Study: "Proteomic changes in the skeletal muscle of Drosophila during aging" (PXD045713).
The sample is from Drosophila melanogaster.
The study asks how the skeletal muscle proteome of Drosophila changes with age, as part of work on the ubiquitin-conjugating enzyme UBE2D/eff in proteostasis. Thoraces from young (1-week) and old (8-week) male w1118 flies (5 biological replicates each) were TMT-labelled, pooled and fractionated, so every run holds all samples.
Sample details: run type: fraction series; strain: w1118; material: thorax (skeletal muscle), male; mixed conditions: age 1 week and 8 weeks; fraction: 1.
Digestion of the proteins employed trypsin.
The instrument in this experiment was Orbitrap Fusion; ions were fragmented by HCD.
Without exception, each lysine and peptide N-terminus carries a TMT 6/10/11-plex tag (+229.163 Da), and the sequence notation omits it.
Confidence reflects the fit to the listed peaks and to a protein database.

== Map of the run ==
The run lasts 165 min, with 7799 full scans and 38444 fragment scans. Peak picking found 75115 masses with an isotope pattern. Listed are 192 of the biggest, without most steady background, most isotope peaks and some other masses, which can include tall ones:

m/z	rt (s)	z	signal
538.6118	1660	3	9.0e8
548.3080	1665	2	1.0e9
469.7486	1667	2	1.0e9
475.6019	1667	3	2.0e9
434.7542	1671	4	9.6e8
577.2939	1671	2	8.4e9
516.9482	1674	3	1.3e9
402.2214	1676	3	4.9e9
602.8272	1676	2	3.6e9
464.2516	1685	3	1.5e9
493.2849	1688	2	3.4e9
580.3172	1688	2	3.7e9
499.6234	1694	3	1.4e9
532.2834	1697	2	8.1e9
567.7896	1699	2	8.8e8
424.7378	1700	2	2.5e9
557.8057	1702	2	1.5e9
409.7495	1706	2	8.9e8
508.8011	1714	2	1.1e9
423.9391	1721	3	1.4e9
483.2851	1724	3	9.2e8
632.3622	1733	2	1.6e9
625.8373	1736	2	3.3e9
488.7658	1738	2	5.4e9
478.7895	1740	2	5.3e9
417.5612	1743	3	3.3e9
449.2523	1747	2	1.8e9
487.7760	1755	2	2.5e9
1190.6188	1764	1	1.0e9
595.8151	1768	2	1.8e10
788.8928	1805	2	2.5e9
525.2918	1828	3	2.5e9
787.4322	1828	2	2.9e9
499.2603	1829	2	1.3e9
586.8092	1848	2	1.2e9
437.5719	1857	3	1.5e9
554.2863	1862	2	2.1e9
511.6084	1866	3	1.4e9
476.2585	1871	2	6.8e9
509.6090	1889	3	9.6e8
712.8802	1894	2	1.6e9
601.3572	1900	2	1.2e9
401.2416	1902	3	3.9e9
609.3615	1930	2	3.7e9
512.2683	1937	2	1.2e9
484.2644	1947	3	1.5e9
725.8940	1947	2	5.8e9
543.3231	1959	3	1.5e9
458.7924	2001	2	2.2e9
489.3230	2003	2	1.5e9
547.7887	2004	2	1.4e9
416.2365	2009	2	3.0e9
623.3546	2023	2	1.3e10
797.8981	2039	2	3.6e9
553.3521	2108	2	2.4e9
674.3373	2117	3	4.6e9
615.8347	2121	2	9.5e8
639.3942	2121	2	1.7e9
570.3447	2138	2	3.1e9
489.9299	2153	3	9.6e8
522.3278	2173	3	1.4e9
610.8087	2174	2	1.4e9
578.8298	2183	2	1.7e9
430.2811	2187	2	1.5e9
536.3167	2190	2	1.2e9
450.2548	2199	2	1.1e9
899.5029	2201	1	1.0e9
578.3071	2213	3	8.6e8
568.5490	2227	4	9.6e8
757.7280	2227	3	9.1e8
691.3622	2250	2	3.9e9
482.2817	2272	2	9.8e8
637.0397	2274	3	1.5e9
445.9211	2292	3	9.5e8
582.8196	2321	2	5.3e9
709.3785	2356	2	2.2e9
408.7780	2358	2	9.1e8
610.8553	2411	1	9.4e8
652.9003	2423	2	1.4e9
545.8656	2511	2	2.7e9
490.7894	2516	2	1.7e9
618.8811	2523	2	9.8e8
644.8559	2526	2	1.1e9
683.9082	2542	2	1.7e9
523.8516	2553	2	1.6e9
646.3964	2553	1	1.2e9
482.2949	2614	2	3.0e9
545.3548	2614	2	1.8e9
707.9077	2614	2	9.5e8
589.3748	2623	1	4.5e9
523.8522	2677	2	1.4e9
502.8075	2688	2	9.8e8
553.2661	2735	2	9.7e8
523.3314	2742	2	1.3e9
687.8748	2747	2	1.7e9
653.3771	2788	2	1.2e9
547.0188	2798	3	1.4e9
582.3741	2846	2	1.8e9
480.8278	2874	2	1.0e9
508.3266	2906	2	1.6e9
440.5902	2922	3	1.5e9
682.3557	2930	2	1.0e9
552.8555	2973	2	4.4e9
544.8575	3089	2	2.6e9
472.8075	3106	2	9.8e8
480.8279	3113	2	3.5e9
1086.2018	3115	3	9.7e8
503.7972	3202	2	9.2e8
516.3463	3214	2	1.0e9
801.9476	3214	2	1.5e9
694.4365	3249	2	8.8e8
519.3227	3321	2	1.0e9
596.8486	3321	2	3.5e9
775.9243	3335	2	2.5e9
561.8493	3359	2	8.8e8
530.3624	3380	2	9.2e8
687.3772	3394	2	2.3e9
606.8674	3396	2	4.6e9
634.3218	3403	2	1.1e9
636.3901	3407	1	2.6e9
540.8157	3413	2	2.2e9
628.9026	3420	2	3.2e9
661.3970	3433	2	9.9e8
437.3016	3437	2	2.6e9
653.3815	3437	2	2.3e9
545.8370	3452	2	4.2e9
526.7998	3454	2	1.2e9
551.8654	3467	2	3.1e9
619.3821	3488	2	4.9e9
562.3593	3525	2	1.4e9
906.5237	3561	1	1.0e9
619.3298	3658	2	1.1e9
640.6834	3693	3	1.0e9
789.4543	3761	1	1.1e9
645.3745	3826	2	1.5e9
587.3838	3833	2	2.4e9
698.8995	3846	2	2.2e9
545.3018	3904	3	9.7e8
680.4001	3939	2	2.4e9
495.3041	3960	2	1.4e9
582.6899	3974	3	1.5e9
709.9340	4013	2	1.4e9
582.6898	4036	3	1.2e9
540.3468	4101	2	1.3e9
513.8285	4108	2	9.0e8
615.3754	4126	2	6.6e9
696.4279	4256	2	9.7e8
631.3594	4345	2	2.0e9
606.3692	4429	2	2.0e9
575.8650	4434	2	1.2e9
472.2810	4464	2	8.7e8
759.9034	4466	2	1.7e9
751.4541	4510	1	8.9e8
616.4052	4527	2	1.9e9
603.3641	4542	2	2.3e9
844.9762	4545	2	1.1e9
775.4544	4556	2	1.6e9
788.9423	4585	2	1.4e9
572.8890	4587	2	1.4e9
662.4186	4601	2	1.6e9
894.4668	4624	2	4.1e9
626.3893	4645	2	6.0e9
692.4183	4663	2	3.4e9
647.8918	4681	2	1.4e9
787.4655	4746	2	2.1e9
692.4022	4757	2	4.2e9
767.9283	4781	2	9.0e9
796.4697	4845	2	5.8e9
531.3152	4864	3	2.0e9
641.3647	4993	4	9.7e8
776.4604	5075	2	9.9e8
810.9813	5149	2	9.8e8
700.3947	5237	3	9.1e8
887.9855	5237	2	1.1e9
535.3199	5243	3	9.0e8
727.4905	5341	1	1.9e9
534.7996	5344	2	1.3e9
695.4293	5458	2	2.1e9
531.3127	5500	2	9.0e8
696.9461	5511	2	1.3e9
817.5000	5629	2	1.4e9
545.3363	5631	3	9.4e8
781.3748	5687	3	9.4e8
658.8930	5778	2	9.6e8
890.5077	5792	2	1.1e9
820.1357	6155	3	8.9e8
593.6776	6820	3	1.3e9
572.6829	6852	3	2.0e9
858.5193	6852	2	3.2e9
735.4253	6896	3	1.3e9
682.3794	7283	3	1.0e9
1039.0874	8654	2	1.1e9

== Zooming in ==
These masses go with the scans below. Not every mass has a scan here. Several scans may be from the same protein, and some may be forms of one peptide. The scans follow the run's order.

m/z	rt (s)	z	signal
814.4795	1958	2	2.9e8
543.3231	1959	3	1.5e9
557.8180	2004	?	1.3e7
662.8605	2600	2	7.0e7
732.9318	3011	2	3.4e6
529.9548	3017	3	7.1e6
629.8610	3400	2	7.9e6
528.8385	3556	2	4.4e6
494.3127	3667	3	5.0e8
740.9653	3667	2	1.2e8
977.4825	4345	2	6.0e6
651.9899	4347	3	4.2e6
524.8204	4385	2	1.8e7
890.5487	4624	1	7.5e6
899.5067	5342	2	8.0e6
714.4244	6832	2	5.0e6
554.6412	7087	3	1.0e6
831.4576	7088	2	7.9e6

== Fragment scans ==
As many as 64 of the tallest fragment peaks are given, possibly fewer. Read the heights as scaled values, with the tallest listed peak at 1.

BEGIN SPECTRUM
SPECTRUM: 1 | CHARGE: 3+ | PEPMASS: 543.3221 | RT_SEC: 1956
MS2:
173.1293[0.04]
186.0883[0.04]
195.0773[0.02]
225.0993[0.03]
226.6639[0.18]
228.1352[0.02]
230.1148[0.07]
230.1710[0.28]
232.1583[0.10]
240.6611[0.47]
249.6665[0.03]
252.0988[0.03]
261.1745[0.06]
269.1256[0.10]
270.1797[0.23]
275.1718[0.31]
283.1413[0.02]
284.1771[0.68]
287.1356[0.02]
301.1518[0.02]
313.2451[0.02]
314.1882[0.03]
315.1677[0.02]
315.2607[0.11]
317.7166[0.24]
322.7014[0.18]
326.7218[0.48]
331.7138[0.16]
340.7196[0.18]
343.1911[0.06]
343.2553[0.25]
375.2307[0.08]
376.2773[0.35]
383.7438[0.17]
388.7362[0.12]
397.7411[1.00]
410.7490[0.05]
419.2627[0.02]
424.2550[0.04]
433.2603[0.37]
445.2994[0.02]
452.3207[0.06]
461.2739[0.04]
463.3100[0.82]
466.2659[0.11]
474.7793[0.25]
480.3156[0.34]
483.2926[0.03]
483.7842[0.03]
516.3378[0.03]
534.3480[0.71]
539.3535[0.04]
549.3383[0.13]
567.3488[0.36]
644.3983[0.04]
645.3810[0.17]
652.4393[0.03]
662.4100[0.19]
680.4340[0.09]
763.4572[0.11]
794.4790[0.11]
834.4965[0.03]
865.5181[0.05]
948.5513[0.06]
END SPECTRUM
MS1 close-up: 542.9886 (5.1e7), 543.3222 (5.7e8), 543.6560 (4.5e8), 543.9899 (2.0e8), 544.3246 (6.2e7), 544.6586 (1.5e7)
Putative IDs:
1. IHSINATQASK - 99%
Source protein: transketolase (Tkt, Q9VHN7)
Fragment assignments:
376.28 → y1
463.31 → y2
232.16 → y2(2+)
534.35 → y3
662.41 → y4
763.46 → y5
834.50 → y6
343.26 → b1
480.32 → b2
240.66 → b2(2+)
567.35 → b3
284.18 → b3(2+)
680.43 → b4
340.72 → b4(2+)
794.48 → b5
397.74 → b5(2+)
865.52 → b6
433.26 → b6(2+)
483.78 → b7(2+)
445.30 → y2-H2O
516.34 → y3-H2O
644.40 → y4-H2O
645.38 → y4-NH3
322.70 → y4-H2O(2+)
549.34 → b3-H2O
275.17 → b3-H2O(2+)
331.71 → b4-H2O(2+)
388.74 → b5-H2O(2+)
424.26 → b6-H2O(2+)
948.55 → b7-H2O
474.78 → b7-H2O(2+)
315.26 → a1
452.32 → a2
539.35 → a3
652.44 → a4
186.09 → internal-NA
225.10 → internal-HS
228.14 → internal-IN
230.11 → internal-TQ
269.13 → internal-NAT-H2O
283.14 → internal-ATQ-H2O
287.14 → internal-NAT
301.15 → internal-ATQ
315.17 → internal-SIN
230.17 → intact tag

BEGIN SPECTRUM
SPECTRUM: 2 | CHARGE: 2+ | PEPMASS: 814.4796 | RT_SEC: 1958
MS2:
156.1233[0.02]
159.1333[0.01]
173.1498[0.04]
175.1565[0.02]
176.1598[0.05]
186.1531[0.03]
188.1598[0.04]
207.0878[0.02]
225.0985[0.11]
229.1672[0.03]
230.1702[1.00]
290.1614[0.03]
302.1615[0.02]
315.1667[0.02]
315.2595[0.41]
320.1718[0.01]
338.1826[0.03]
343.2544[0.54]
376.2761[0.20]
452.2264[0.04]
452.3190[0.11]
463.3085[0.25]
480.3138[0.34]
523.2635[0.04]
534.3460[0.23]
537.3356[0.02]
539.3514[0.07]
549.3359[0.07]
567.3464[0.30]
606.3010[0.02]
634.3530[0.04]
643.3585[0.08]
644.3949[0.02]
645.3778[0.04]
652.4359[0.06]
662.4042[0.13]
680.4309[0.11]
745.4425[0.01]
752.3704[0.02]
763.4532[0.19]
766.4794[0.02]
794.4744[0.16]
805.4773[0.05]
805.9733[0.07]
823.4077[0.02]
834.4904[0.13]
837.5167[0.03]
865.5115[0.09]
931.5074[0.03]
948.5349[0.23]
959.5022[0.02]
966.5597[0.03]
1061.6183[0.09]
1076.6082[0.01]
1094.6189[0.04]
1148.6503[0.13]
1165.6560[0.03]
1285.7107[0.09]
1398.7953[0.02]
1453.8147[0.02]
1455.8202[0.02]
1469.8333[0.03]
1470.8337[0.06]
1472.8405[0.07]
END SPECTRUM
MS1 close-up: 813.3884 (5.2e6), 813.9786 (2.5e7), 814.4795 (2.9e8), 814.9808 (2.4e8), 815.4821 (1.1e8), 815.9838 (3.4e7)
Same neutral mass as scan 1, in a different charge state and at about the same time. Shared peaks include that scan's b5, b6, y1, y2, y3, y4, y5 and y6.
Putative IDs:
1. IHSINATQASK - 99%
Source protein: transketolase (Tkt, Q9VHN7)
Fragment assignments:
376.28 → y1
463.31 → y2
534.35 → y3
662.40 → y4
763.45 → y5
834.49 → y6
948.53 → y7
1061.62 → y8
1148.65 → y9
1285.71 → y10
643.36 → y10(2+)
343.25 → b1
480.31 → b2
567.35 → b3
680.43 → b4
794.47 → b5
865.51 → b6
966.56 → b7
1094.62 → b8
1165.66 → b9
644.39 → y4-H2O
645.38 → y4-NH3
745.44 → y5-H2O
931.51 → y7-NH3
634.35 → y10-H2O(2+)
549.34 → b3-H2O
1076.61 → b8-H2O
315.26 → a1
452.32 → a2
539.35 → a3
652.44 → a4
766.48 → a5
837.52 → a6
805.48 → p-H2O(2+)
805.97 → p-NH3(2+)
207.09 → internal-HS-H2O
225.10 → internal-HS
315.17 → internal-SIN
320.17 → internal-HSI-H2O
338.18 → internal-HSI
452.23 → internal-HSIN
230.17 → intact tag

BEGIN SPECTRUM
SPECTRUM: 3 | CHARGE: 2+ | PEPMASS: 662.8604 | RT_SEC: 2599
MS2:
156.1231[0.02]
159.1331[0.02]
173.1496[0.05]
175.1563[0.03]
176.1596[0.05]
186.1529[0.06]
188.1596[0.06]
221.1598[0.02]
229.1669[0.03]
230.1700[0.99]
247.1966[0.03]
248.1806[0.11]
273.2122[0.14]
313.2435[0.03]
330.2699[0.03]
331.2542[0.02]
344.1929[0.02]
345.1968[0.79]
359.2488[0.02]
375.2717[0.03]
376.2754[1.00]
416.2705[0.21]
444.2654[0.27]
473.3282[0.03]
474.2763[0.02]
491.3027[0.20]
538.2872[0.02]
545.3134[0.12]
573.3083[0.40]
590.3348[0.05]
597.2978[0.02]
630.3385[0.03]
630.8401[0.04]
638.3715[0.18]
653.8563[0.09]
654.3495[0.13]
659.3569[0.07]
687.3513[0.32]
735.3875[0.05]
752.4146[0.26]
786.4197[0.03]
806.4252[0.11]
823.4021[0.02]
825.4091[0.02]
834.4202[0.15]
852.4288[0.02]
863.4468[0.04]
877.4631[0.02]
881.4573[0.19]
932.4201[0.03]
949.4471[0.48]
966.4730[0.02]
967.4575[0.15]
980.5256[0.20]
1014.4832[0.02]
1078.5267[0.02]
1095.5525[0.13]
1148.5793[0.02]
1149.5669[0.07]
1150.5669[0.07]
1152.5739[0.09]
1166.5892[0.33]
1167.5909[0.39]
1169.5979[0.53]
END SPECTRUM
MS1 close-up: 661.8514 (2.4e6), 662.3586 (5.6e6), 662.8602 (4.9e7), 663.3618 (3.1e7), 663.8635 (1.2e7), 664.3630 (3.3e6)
Putative IDs:
1. DVENFDK - 99%
Source protein: FI19804p1 (CG10550-RB, I0E2K0)
Fragment assignments:
376.28 → y1
491.30 → y2
638.37 → y3
752.41 → y4
881.46 → y5
980.53 → y6
345.20 → b1
444.27 → b2
573.31 → b3
687.35 → b4
834.42 → b5
949.45 → b6
359.25 → y1-NH3
474.28 → y2-NH3
735.39 → y4-NH3
863.45 → y5-H2O
932.42 → b6-NH3
416.27 → a2
545.31 → a3
659.36 → a4
806.43 → a5
653.86 → p-H2O(2+)
654.35 → p-NH3(2+)
230.17 → intact tag

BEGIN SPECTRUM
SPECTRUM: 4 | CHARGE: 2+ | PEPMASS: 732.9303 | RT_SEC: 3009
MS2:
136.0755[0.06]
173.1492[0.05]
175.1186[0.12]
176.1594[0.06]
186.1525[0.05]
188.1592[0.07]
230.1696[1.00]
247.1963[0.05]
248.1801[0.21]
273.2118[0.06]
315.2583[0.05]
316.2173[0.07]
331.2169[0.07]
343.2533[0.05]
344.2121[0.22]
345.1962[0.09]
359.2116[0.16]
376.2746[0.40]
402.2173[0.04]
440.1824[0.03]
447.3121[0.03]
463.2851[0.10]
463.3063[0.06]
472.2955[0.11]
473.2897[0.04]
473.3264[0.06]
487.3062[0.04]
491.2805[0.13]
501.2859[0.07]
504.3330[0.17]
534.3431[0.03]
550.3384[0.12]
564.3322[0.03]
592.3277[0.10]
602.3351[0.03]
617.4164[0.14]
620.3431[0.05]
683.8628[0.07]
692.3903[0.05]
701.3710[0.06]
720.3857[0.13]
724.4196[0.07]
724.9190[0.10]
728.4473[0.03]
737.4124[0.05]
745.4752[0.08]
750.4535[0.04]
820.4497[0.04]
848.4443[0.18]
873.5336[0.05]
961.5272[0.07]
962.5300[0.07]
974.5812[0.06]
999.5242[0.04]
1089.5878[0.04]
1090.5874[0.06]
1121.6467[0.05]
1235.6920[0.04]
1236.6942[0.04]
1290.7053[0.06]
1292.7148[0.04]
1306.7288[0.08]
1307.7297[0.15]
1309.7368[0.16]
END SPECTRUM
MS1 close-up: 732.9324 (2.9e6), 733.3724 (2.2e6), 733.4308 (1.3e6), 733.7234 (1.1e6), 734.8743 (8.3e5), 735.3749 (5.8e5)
Putative IDs:
1. NFTQQLQK - 99%
Source protein: Protein argonaute-1 (AGO1, Q32KD4)
Fragment assignments:
376.27 → y1
504.33 → y2
617.42 → y3
745.48 → y4
873.53 → y5
974.58 → y6
1121.65 → y7
344.21 → b1
491.28 → b2
592.33 → b3
720.39 → b4
848.44 → b5
961.53 → b6
1089.59 → b7
487.31 → y2-NH3
728.45 → y4-NH3
316.22 → a1
463.29 → a2
564.33 → a3
692.39 → a4
820.45 → a5
724.42 → p-NH3(2+)
230.17 → intact tag
724.92 → p-NH3(2+) M+1
962.53 → b6 M+1

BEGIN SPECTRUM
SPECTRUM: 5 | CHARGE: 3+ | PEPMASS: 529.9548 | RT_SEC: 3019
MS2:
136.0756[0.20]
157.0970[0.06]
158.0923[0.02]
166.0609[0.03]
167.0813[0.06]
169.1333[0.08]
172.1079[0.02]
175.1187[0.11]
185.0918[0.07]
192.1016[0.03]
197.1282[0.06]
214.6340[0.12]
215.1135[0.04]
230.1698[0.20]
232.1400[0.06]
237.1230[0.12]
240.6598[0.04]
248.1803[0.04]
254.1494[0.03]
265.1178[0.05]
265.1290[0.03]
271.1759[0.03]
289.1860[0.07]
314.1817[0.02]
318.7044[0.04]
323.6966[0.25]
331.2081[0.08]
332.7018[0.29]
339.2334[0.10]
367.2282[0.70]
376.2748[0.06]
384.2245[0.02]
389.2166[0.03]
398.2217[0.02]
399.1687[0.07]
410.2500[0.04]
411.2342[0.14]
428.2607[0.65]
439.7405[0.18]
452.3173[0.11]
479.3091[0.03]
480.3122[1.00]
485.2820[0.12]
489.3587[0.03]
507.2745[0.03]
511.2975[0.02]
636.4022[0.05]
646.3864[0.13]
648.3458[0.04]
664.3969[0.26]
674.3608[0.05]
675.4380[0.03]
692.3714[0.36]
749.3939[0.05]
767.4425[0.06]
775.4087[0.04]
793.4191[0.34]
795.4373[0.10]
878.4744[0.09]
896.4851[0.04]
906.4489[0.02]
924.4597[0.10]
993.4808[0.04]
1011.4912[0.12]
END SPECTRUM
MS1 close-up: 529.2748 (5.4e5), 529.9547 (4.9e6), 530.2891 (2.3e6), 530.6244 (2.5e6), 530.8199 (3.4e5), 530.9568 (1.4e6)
Putative IDs:
1. HLPSMTYTPVGR - 99%
Source protein: Protein argonaute-1 (AGO1, Q32KD4)
Fragment assignments:
175.12 → y1
232.14 → y2
331.21 → y3
428.26 → y4
214.63 → y4(2+)
692.37 → y6
793.42 → y7
924.46 → y8
1011.49 → y9
367.23 → b1
480.31 → b2
240.66 → b2(2+)
289.19 → b3(2+)
664.40 → b4
332.70 → b4(2+)
795.44 → b5
398.22 → b5(2+)
896.49 → b6
158.09 → y1-NH3
215.11 → y2-NH3
314.18 → y3-NH3
410.25 → y4-H2O
411.23 → y4-NH3
511.30 → y5-H2O
674.36 → y6-H2O
775.41 → y7-H2O
906.45 → y8-H2O
993.48 → y9-H2O
646.39 → b4-H2O
323.70 → b4-H2O(2+)
389.22 → b5-H2O(2+)
878.47 → b6-H2O
439.74 → b6-H2O(2+)
339.23 → a1
452.32 → a2
636.40 → a4
767.44 → a5
157.10 → internal-VG
167.08 → internal-PS-H2O
169.13 → internal-PV-CO
185.09 → internal-PS
197.13 → internal-PV
237.12 → internal-TY-CO
254.15 → internal-PVG
265.12 → internal-TY
136.08 → Y immonium
230.17 → intact tag

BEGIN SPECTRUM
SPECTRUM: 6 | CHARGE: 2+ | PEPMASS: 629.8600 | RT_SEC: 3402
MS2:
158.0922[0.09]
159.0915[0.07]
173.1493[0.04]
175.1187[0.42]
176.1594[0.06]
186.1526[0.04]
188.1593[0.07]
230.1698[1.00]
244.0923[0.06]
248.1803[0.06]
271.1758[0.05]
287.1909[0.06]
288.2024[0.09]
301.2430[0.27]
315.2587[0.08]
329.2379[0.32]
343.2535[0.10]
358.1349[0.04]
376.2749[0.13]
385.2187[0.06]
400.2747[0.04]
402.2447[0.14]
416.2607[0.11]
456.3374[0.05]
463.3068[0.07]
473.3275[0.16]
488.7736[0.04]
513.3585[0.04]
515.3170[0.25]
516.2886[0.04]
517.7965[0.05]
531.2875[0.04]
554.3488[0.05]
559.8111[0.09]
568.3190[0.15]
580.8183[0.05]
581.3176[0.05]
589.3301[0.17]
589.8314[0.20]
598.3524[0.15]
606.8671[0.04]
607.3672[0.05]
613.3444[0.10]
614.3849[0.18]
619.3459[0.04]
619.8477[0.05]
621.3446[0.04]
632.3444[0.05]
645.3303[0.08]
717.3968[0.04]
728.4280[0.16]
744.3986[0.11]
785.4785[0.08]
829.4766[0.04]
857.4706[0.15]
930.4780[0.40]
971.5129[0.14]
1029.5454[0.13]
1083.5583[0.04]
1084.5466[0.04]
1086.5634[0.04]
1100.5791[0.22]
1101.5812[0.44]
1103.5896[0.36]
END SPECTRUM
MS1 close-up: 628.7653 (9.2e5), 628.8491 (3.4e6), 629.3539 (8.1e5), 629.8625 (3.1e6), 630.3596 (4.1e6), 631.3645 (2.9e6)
Putative IDs:
1. VWVNENLR - 99%
Source protein: Epidermal growth factor receptor (Egfr, P04412)
Fragment assignments:
175.12 → y1
288.20 → y2
402.24 → y3
531.29 → y4
645.33 → y5
744.40 → y6
930.48 → y7
329.24 → b1
515.32 → b2
614.38 → b3
728.43 → b4
857.47 → b5
971.51 → b6
158.09 → y1-NH3
271.18 → y2-NH3
385.22 → y3-NH3
301.24 → a1
829.48 → a5
621.34 → p-NH3(2+)
358.13 → internal-NEN
159.09 → W immonium
230.17 → intact tag

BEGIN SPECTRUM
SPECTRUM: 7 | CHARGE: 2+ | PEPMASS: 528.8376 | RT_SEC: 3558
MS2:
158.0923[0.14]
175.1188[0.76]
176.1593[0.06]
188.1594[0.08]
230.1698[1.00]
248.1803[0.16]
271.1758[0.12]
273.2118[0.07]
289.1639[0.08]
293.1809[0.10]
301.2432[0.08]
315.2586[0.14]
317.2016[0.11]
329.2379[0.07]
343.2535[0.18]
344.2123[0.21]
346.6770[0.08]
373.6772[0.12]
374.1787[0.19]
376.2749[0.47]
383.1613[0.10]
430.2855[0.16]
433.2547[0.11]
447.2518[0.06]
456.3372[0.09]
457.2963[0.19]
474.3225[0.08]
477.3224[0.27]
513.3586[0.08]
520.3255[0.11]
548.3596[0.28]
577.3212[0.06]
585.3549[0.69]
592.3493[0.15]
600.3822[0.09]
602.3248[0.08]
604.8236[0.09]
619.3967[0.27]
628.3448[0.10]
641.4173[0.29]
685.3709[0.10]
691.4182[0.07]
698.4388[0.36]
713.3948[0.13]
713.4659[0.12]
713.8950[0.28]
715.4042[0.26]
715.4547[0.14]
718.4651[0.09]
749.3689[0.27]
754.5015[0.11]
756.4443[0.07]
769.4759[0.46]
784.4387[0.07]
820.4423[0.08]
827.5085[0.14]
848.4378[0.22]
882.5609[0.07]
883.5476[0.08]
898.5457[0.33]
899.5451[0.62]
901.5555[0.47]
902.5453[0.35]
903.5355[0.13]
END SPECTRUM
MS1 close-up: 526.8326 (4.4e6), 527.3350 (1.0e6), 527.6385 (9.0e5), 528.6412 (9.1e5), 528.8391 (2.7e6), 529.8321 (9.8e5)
Putative IDs:
1. NLQIALR - 99%
Source protein: Exocyst complex component 8 (exo84-RA, H1UUJ5)
Fragment assignments:
175.12 → y1
600.38 → y5
713.47 → y6
344.21 → b1
457.30 → b2
585.35 → b3
698.44 → b4
769.48 → b5
882.56 → b6
158.09 → y1-NH3
271.18 → y2-NH3
520.33 → p-NH3(2+)
230.17 → intact tag

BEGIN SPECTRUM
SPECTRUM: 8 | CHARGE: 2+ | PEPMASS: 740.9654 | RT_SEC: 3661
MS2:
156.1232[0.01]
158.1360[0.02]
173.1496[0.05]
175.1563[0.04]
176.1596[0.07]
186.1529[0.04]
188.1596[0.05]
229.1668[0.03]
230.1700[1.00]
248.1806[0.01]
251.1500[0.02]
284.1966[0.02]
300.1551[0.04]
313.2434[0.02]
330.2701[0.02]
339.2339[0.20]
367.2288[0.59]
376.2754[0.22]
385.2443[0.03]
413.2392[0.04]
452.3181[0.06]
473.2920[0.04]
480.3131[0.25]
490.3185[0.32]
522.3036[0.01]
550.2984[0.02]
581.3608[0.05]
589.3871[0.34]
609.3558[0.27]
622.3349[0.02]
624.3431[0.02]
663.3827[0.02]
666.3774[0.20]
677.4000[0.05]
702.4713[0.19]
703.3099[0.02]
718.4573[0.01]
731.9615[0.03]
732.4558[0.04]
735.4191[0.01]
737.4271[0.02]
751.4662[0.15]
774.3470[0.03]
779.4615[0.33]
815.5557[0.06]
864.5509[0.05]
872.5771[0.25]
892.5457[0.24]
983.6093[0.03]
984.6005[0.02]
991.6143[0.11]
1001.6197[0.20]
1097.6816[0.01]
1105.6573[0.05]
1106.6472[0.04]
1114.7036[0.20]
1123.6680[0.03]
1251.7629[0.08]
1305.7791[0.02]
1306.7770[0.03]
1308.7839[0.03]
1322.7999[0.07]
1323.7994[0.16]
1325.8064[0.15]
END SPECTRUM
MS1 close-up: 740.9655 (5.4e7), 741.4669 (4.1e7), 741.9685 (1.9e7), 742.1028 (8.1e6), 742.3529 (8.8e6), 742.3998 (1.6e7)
Putative IDs:
1. HLEGLIVNK - 99%
Source protein: transketolase (Tkt, Q9VHN7)
Fragment assignments:
376.28 → y1
490.32 → y2
589.39 → y3
702.47 → y4
815.56 → y5
872.58 → y6
1001.62 → y7
1114.70 → y8
367.23 → b1
480.31 → b2
609.36 → b3
666.38 → b4
779.46 → b5
892.55 → b6
991.61 → b7
1105.66 → b8
473.29 → y2-NH3
983.61 → y7-H2O
984.60 → y7-NH3
1097.68 → y8-NH3
339.23 → a1
452.32 → a2
581.36 → a3
751.47 → a5
864.55 → a6
731.96 → p-H2O(2+)
732.46 → p-NH3(2+)
284.20 → internal-GLI
300.16 → internal-LEG
413.24 → internal-LEGL
230.17 → intact tag

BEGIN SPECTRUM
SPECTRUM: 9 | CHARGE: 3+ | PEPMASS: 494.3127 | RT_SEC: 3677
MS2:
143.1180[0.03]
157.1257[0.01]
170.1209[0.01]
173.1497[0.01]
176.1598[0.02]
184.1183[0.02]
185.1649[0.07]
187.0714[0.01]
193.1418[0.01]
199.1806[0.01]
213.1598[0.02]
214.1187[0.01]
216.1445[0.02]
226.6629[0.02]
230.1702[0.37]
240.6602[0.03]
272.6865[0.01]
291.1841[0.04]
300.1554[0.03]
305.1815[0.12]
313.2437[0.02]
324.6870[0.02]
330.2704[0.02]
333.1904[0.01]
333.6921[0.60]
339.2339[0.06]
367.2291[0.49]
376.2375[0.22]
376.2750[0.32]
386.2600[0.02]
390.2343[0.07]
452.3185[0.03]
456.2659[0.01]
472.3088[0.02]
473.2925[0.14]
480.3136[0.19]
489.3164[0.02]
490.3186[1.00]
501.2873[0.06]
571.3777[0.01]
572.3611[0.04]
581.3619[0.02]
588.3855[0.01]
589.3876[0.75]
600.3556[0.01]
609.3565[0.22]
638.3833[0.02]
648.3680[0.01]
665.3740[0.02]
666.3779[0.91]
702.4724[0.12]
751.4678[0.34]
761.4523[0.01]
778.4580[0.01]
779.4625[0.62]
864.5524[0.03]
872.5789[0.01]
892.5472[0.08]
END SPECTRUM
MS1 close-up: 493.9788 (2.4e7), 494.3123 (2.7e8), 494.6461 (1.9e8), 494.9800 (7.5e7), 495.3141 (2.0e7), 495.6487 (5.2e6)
The same neutral mass as scan 8, at another charge and at about the same time. Shared peaks include that scan's b4, b5, b6, y1, y2, y3, y4 and y6.
Putative IDs:
1. HLEGLIVNK - 99%
Source protein: transketolase (Tkt, Q9VHN7)
Fragment assignments:
376.28 → y1
490.32 → y2
589.39 → y3
702.47 → y4
872.58 → y6
367.23 → b1
184.12 → b1(2+)
480.31 → b2
240.66 → b2(2+)
609.36 → b3
305.18 → b3(2+)
666.38 → b4
333.69 → b4(2+)
779.46 → b5
390.23 → b5(2+)
892.55 → b6
472.31 → y2-H2O
473.29 → y2-NH3
571.38 → y3-H2O
572.36 → y3-NH3
648.37 → b4-H2O
324.69 → b4-H2O(2+)
761.45 → b5-H2O
339.23 → a1
452.32 → a2
581.36 → a3
638.38 → a4
751.47 → a5
864.55 → a6
185.16 → internal-IV-CO
187.07 → internal-EG
213.16 → internal-IV
214.12 → internal-VN
300.16 → internal-LEG
230.17 → intact tag

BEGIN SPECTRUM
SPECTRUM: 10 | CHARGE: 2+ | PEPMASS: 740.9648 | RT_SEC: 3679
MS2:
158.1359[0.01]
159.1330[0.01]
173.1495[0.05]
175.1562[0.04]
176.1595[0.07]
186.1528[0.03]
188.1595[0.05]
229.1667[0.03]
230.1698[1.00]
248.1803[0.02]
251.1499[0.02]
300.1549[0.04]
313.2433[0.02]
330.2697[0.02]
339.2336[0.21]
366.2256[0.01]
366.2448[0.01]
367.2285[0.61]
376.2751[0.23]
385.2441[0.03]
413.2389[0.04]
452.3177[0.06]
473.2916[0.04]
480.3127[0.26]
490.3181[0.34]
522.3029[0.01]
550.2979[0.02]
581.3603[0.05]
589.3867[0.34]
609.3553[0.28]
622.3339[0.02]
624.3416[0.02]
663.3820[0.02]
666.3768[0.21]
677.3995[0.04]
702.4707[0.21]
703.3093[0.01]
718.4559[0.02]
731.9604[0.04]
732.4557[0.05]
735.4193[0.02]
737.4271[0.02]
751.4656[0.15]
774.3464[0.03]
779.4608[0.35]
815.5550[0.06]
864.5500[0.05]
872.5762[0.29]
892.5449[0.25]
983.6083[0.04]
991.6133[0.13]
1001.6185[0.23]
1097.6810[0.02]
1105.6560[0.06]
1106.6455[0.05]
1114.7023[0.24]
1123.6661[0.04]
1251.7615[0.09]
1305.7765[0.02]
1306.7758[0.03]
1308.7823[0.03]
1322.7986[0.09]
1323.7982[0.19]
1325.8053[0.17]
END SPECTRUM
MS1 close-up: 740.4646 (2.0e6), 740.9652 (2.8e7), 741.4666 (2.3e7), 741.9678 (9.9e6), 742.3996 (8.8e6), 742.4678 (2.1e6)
The same precursor as scan 8 and at about the same time. The peaks in common include scan 8's y1, y2, y3, y4, y5, y6, y7 and y8.
Putative IDs:
1. HLEGLIVNK - 99%
Source protein: transketolase (Tkt, Q9VHN7)
Fragment assignments:
376.28 → y1
490.32 → y2
589.39 → y3
702.47 → y4
815.56 → y5
872.58 → y6
1001.62 → y7
1114.70 → y8
367.23 → b1
480.31 → b2
609.36 → b3
666.38 → b4
779.46 → b5
892.54 → b6
991.61 → b7
1105.66 → b8
473.29 → y2-NH3
983.61 → y7-H2O
1097.68 → y8-NH3
339.23 → a1
452.32 → a2
581.36 → a3
751.47 → a5
864.55 → a6
731.96 → p-H2O(2+)
732.46 → p-NH3(2+)
300.15 → internal-LEG
413.24 → internal-LEGL
230.17 → intact tag

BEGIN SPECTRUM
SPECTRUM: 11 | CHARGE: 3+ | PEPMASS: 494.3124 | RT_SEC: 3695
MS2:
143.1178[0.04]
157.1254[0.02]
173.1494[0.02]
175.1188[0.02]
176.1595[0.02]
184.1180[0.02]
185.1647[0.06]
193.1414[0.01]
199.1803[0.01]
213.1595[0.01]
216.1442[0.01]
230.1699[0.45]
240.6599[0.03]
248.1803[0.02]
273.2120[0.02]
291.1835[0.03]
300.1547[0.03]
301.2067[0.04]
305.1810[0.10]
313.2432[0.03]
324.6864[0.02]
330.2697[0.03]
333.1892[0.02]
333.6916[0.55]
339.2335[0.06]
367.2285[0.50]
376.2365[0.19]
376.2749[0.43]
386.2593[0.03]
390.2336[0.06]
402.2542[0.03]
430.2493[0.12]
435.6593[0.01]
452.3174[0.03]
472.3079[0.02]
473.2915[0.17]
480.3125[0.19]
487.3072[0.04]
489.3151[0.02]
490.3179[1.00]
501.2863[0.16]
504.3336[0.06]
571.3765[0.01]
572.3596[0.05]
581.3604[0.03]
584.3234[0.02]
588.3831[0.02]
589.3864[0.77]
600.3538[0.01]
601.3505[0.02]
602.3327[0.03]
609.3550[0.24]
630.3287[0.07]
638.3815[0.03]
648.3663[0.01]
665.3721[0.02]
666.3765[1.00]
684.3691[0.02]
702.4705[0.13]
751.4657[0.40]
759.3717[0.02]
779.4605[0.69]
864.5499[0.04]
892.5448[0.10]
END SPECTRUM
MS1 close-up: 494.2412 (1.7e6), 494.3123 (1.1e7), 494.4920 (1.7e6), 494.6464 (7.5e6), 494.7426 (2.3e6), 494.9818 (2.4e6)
The same neutral mass as scan 10, at another charge and at about the same time. Recurring here: scan 10's b3, b4, b5, b6, y1, y2, y3 and y4.
Putative IDs:
1. HLEGLIVNK - 99%
Source protein: transketolase (Tkt, Q9VHN7)
Fragment assignments:
376.27 → y1
490.32 → y2
589.39 → y3
702.47 → y4
367.23 → b1
184.12 → b1(2+)
480.31 → b2
240.66 → b2(2+)
609.36 → b3
305.18 → b3(2+)
666.38 → b4
333.69 → b4(2+)
779.46 → b5
390.23 → b5(2+)
892.54 → b6
472.31 → y2-H2O
473.29 → y2-NH3
571.38 → y3-H2O
572.36 → y3-NH3
648.37 → b4-H2O
324.69 → b4-H2O(2+)
487.31 → b7-H2O(2+)
339.23 → a1
452.32 → a2
581.36 → a3
638.38 → a4
751.47 → a5
864.55 → a6
185.16 → internal-IV-CO
213.16 → internal-IV
300.15 → internal-LEG
230.17 → intact tag

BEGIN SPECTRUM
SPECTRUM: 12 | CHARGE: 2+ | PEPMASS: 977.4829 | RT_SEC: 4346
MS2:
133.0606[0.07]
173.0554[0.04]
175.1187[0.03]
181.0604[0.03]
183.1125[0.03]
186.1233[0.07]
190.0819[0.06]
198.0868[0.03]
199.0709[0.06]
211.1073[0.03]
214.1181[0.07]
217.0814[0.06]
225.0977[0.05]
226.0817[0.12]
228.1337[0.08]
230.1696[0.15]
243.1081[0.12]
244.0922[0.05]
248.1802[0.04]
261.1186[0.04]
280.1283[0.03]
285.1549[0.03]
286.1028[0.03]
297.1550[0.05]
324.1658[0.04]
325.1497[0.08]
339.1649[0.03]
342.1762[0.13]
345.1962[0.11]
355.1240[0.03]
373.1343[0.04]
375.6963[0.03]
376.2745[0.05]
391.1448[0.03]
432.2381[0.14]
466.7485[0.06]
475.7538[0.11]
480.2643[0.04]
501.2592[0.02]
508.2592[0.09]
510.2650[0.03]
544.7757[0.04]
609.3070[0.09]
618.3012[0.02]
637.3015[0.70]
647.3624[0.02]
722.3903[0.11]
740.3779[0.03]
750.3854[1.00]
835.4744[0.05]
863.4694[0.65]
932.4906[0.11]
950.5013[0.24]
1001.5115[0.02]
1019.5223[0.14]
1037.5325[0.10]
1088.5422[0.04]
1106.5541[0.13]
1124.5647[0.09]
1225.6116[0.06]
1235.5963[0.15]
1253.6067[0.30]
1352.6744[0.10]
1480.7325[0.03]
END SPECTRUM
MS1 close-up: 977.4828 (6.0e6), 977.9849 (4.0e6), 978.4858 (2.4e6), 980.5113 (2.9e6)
Putative IDs:
1. DYEIISSSEVQNVAGN - 99%
Source protein: Translocation protein SEC62 (Trp1, Q9VL49)
Fragment assignments:
133.06 → y1
190.08 → y2
261.12 → y3
345.20 → b1
508.26 → b2
637.30 → b3
750.39 → b4
863.47 → b5
950.50 → b6
1037.53 → b7
1124.56 → b8
1253.61 → b9
1352.67 → b10
1480.73 → b11
173.06 → y2-NH3
243.11 → y3-H2O
244.09 → y3-NH3
342.18 → y4-H2O
932.49 → b6-H2O
1019.52 → b7-H2O
1106.55 → b8-H2O
1235.60 → b9-H2O
480.26 → a2
609.31 → a3
722.39 → a4
835.47 → a5
1225.61 → a9
186.12 → internal-NV-CO
199.07 → internal-SE-H2O
214.12 → internal-NV
217.08 → internal-SE
228.13 → internal-VQ
285.15 → internal-NVA
391.14 → internal-SSSE
230.17 → intact tag

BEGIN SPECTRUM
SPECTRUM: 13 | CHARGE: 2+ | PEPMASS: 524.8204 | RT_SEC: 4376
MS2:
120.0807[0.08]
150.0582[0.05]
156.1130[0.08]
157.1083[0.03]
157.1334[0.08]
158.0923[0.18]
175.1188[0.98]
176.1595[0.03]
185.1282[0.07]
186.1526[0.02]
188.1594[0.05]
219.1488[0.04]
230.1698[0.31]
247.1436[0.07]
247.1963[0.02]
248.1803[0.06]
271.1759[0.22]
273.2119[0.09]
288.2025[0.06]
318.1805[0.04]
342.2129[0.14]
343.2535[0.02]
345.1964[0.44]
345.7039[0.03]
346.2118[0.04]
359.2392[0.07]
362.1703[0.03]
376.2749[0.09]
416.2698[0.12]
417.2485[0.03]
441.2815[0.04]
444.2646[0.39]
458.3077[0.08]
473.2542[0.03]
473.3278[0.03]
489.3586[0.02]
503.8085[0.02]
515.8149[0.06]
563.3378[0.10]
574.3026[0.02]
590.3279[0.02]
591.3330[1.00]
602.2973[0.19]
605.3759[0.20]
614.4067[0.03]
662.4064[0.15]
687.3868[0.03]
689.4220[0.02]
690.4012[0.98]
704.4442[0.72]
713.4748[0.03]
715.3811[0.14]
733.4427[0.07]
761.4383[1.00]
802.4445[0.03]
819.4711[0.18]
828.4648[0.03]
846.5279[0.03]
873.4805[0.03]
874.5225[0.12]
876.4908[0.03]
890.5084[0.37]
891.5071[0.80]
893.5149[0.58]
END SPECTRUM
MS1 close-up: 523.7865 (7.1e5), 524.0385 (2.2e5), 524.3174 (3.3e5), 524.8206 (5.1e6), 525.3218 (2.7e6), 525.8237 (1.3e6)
Putative IDs:
1. DVFVALR - 99%
Source protein: MIP06114p (CG8834-RA, C1C3H7)
Fragment assignments:
175.12 → y1
288.20 → y2
359.24 → y3
458.31 → y4
605.38 → y5
704.44 → y6
345.20 → b1
444.26 → b2
591.33 → b3
690.40 → b4
761.44 → b5
874.52 → b6
157.11 → y1-H2O
158.09 → y1-NH3
271.18 → y2-NH3
342.21 → y3-NH3
441.28 → y4-NH3
416.27 → a2
563.34 → a3
662.41 → a4
733.44 → a5
846.53 → a6
515.81 → p-H2O(2+)
157.13 → internal-AL-CO
185.13 → internal-AL
219.15 → internal-VF-CO
247.14 → internal-VF
318.18 → internal-FVA
346.21 → internal-VFV
417.25 → internal-VFVA
120.08 → F immonium
230.17 → intact tag

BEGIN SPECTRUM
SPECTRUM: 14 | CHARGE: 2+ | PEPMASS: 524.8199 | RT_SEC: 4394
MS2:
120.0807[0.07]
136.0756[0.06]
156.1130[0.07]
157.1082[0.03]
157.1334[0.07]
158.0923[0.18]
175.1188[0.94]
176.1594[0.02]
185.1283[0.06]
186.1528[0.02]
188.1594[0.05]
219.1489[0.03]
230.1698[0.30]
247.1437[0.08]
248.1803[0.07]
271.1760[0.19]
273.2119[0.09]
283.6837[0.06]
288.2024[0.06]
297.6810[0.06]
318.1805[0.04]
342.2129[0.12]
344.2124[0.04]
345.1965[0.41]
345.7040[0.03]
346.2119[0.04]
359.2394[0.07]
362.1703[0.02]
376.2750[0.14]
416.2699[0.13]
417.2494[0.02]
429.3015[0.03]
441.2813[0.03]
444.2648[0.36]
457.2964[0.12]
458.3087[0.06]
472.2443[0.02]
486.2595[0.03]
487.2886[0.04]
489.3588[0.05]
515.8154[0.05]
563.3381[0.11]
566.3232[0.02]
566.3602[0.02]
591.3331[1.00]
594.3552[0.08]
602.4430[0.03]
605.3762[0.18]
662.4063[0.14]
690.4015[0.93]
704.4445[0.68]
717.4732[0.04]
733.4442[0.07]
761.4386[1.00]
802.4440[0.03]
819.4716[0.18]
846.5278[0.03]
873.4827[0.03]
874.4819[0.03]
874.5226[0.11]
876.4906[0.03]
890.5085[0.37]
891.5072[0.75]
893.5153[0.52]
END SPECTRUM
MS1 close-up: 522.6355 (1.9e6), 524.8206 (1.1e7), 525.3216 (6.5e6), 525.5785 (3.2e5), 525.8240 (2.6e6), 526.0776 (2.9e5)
The same precursor as scan 13 and at about the same time. Recurring here: that scan's b5, b6, y1, y2, y3, y4, y5 and y6.
Putative IDs:
1. DVFVALR - 99%
Source protein: MIP06114p (CG8834-RA, C1C3H7)
Fragment assignments:
175.12 → y1
288.20 → y2
359.24 → y3
458.31 → y4
605.38 → y5
704.44 → y6
345.20 → b1
444.26 → b2
591.33 → b3
690.40 → b4
761.44 → b5
874.52 → b6
157.11 → y1-H2O
158.09 → y1-NH3
271.18 → y2-NH3
342.21 → y3-NH3
441.28 → y4-NH3
344.21 → y6-NH3(2+)
416.27 → a2
563.34 → a3
662.41 → a4
733.44 → a5
846.53 → a6
515.82 → p-H2O(2+)
157.13 → internal-AL-CO
185.13 → internal-AL
219.15 → internal-VF-CO
247.14 → internal-VF
318.18 → internal-FVA
346.21 → internal-VFV
417.25 → internal-VFVA
120.08 → F immonium
230.17 → intact tag

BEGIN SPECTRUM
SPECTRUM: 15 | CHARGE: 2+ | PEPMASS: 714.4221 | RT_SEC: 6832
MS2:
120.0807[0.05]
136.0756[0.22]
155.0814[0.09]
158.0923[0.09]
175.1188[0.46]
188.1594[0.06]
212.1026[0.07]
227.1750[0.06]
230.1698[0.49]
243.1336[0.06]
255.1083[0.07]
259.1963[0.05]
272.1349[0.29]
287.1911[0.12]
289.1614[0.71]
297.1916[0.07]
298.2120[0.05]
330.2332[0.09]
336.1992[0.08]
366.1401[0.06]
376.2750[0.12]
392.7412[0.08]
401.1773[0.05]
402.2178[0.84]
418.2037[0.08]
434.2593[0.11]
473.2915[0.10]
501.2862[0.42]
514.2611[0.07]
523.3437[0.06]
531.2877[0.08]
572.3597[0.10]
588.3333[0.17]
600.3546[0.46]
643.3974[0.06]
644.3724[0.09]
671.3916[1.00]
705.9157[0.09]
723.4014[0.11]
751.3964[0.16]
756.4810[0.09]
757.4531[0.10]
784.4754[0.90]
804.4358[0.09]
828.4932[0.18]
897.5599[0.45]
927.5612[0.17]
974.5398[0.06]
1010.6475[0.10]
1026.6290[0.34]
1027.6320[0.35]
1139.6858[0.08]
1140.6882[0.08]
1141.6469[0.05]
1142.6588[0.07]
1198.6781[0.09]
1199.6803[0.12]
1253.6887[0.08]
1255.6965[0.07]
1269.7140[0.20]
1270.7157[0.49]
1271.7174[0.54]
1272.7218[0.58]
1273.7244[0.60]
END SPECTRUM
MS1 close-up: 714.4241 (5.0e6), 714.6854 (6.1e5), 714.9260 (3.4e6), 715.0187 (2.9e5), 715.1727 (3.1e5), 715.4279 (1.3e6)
Putative IDs:
1. GDVVALLLENR - 99%
Source protein: long-chain-fatty-acid--CoA ligase (Fatp1, E1JHE4)
Fragment assignments:
175.12 → y1
289.16 → y2
418.20 → y3
531.29 → y4
644.37 → y5
757.45 → y6
828.49 → y7
927.56 → y8
1026.63 → y9
1141.65 → y10
287.19 → b1
402.22 → b2
501.29 → b3
600.35 → b4
671.39 → b5
784.48 → b6
897.56 → b7
1010.65 → b8
1139.69 → b9
158.09 → y1-NH3
272.13 → y2-NH3
401.18 → y3-NH3
514.26 → y4-NH3
259.20 → a1
473.29 → a3
572.36 → a4
643.40 → a5
756.48 → a6
705.92 → p-NH3(2+)
227.18 → internal-LL
243.13 → internal-LE
298.21 → internal-ALL
230.17 → intact tag
1027.63 → y9 M+1
1140.69 → b9 M+1

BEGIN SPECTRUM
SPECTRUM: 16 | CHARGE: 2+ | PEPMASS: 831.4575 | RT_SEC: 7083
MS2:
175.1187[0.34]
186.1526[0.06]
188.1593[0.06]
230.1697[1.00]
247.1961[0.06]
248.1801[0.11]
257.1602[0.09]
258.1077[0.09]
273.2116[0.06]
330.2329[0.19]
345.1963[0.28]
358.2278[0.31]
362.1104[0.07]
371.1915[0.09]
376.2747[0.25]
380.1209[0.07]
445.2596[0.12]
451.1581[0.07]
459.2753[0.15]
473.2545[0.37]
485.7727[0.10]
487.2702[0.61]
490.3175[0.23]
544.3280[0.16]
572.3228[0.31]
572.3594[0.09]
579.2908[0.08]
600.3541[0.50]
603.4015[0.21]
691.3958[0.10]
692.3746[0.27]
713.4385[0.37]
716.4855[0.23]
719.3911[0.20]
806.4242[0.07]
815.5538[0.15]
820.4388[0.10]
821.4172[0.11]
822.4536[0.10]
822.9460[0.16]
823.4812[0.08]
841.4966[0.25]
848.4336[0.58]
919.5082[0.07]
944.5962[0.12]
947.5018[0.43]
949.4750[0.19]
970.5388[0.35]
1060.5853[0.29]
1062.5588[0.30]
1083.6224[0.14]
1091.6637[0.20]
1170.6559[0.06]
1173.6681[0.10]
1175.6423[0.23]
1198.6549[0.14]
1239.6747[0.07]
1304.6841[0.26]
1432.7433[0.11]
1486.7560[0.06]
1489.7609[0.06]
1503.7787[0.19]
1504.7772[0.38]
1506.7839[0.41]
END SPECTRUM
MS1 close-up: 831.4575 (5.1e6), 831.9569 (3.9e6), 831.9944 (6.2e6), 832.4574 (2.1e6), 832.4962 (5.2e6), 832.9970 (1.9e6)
Putative IDs:
1. QEIIQELSSMVR - 99%
Source protein: Protein argonaute-1 (AGO1, Q32KD4)
Fragment assignments:
175.12 → y1
579.29 → y5
692.37 → y6
821.42 → y7
949.48 → y8
1062.56 → y9
1175.64 → y10
1304.68 → y11
358.23 → b1
487.27 → b2
600.35 → b3
713.44 → b4
841.50 → b5
970.54 → b6
1083.62 → b7
1170.66 → b8
257.16 → y2-NH3
823.48 → b5-H2O
1239.67 → b9-H2O
330.23 → a1
459.28 → a2
572.36 → a3
822.45 → p-H2O(2+)
822.95 → p-NH3(2+)
258.11 → internal-QE
371.19 → internal-IQE
230.17 → intact tag
Looks chimeric with: DQVFEVLLNK, 2+, precursor 832.00. Ions: y1 376.27, b2 473.25, y2 490.32, b3 572.32, y3 603.40, y4 716.49, b4 719.39, y5 815.55, b5 848.43, y6 944.60, b6 947.50, b7 1060.59, y7 1091.66, b8 1173.67

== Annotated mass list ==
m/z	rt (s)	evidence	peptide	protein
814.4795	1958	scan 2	IHSINATQASK	Tkt
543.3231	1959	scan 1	IHSINATQASK	Tkt
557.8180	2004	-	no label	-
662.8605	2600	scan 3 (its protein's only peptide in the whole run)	DVENFDK	FI19804p1 (I0E2K0) (rests on one peptide)
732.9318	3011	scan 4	NFTQQLQK	AGO1
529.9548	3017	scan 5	HLPSMTYTPVGR	AGO1
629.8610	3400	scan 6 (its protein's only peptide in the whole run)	VWVNENLR	Egfr (rests on one peptide)
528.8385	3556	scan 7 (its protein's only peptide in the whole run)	NLQIALR	exo84-RA (rests on one peptide)
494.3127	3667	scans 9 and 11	HLEGLIVNK	Tkt
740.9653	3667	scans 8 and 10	HLEGLIVNK	Tkt
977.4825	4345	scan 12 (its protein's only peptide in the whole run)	DYEIISSSEVQNVAGN	Trp1 (rests on one peptide)
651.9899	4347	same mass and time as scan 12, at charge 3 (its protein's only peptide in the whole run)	DYEIISSSEVQNVAGN	Trp1 (rests on one peptide)
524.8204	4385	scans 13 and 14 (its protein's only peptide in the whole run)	DVFVALR	MIP06114p (C1C3H7) (rests on one peptide)
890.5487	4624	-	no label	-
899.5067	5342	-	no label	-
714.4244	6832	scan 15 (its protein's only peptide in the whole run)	GDVVALLLENR	Fatp1 (rests on one peptide)
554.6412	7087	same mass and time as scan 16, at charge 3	QEIIQELSSMVR	AGO1
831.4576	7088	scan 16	QEIIQELSSMVR	AGO1

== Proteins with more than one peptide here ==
- Scans 1, 2, 8, 9, 10 and 11: 2 peptides of transketolase (Tkt, Q9VHN7). These scans cover residues 23-33 and 274-282 of its 626 residues.
- Scans 4, 5 and 16: 3 peptides of Protein argonaute-1 (AGO1, Q32KD4). These scans cover residues 277-288, 593-600 and 760-771 of its 984 residues.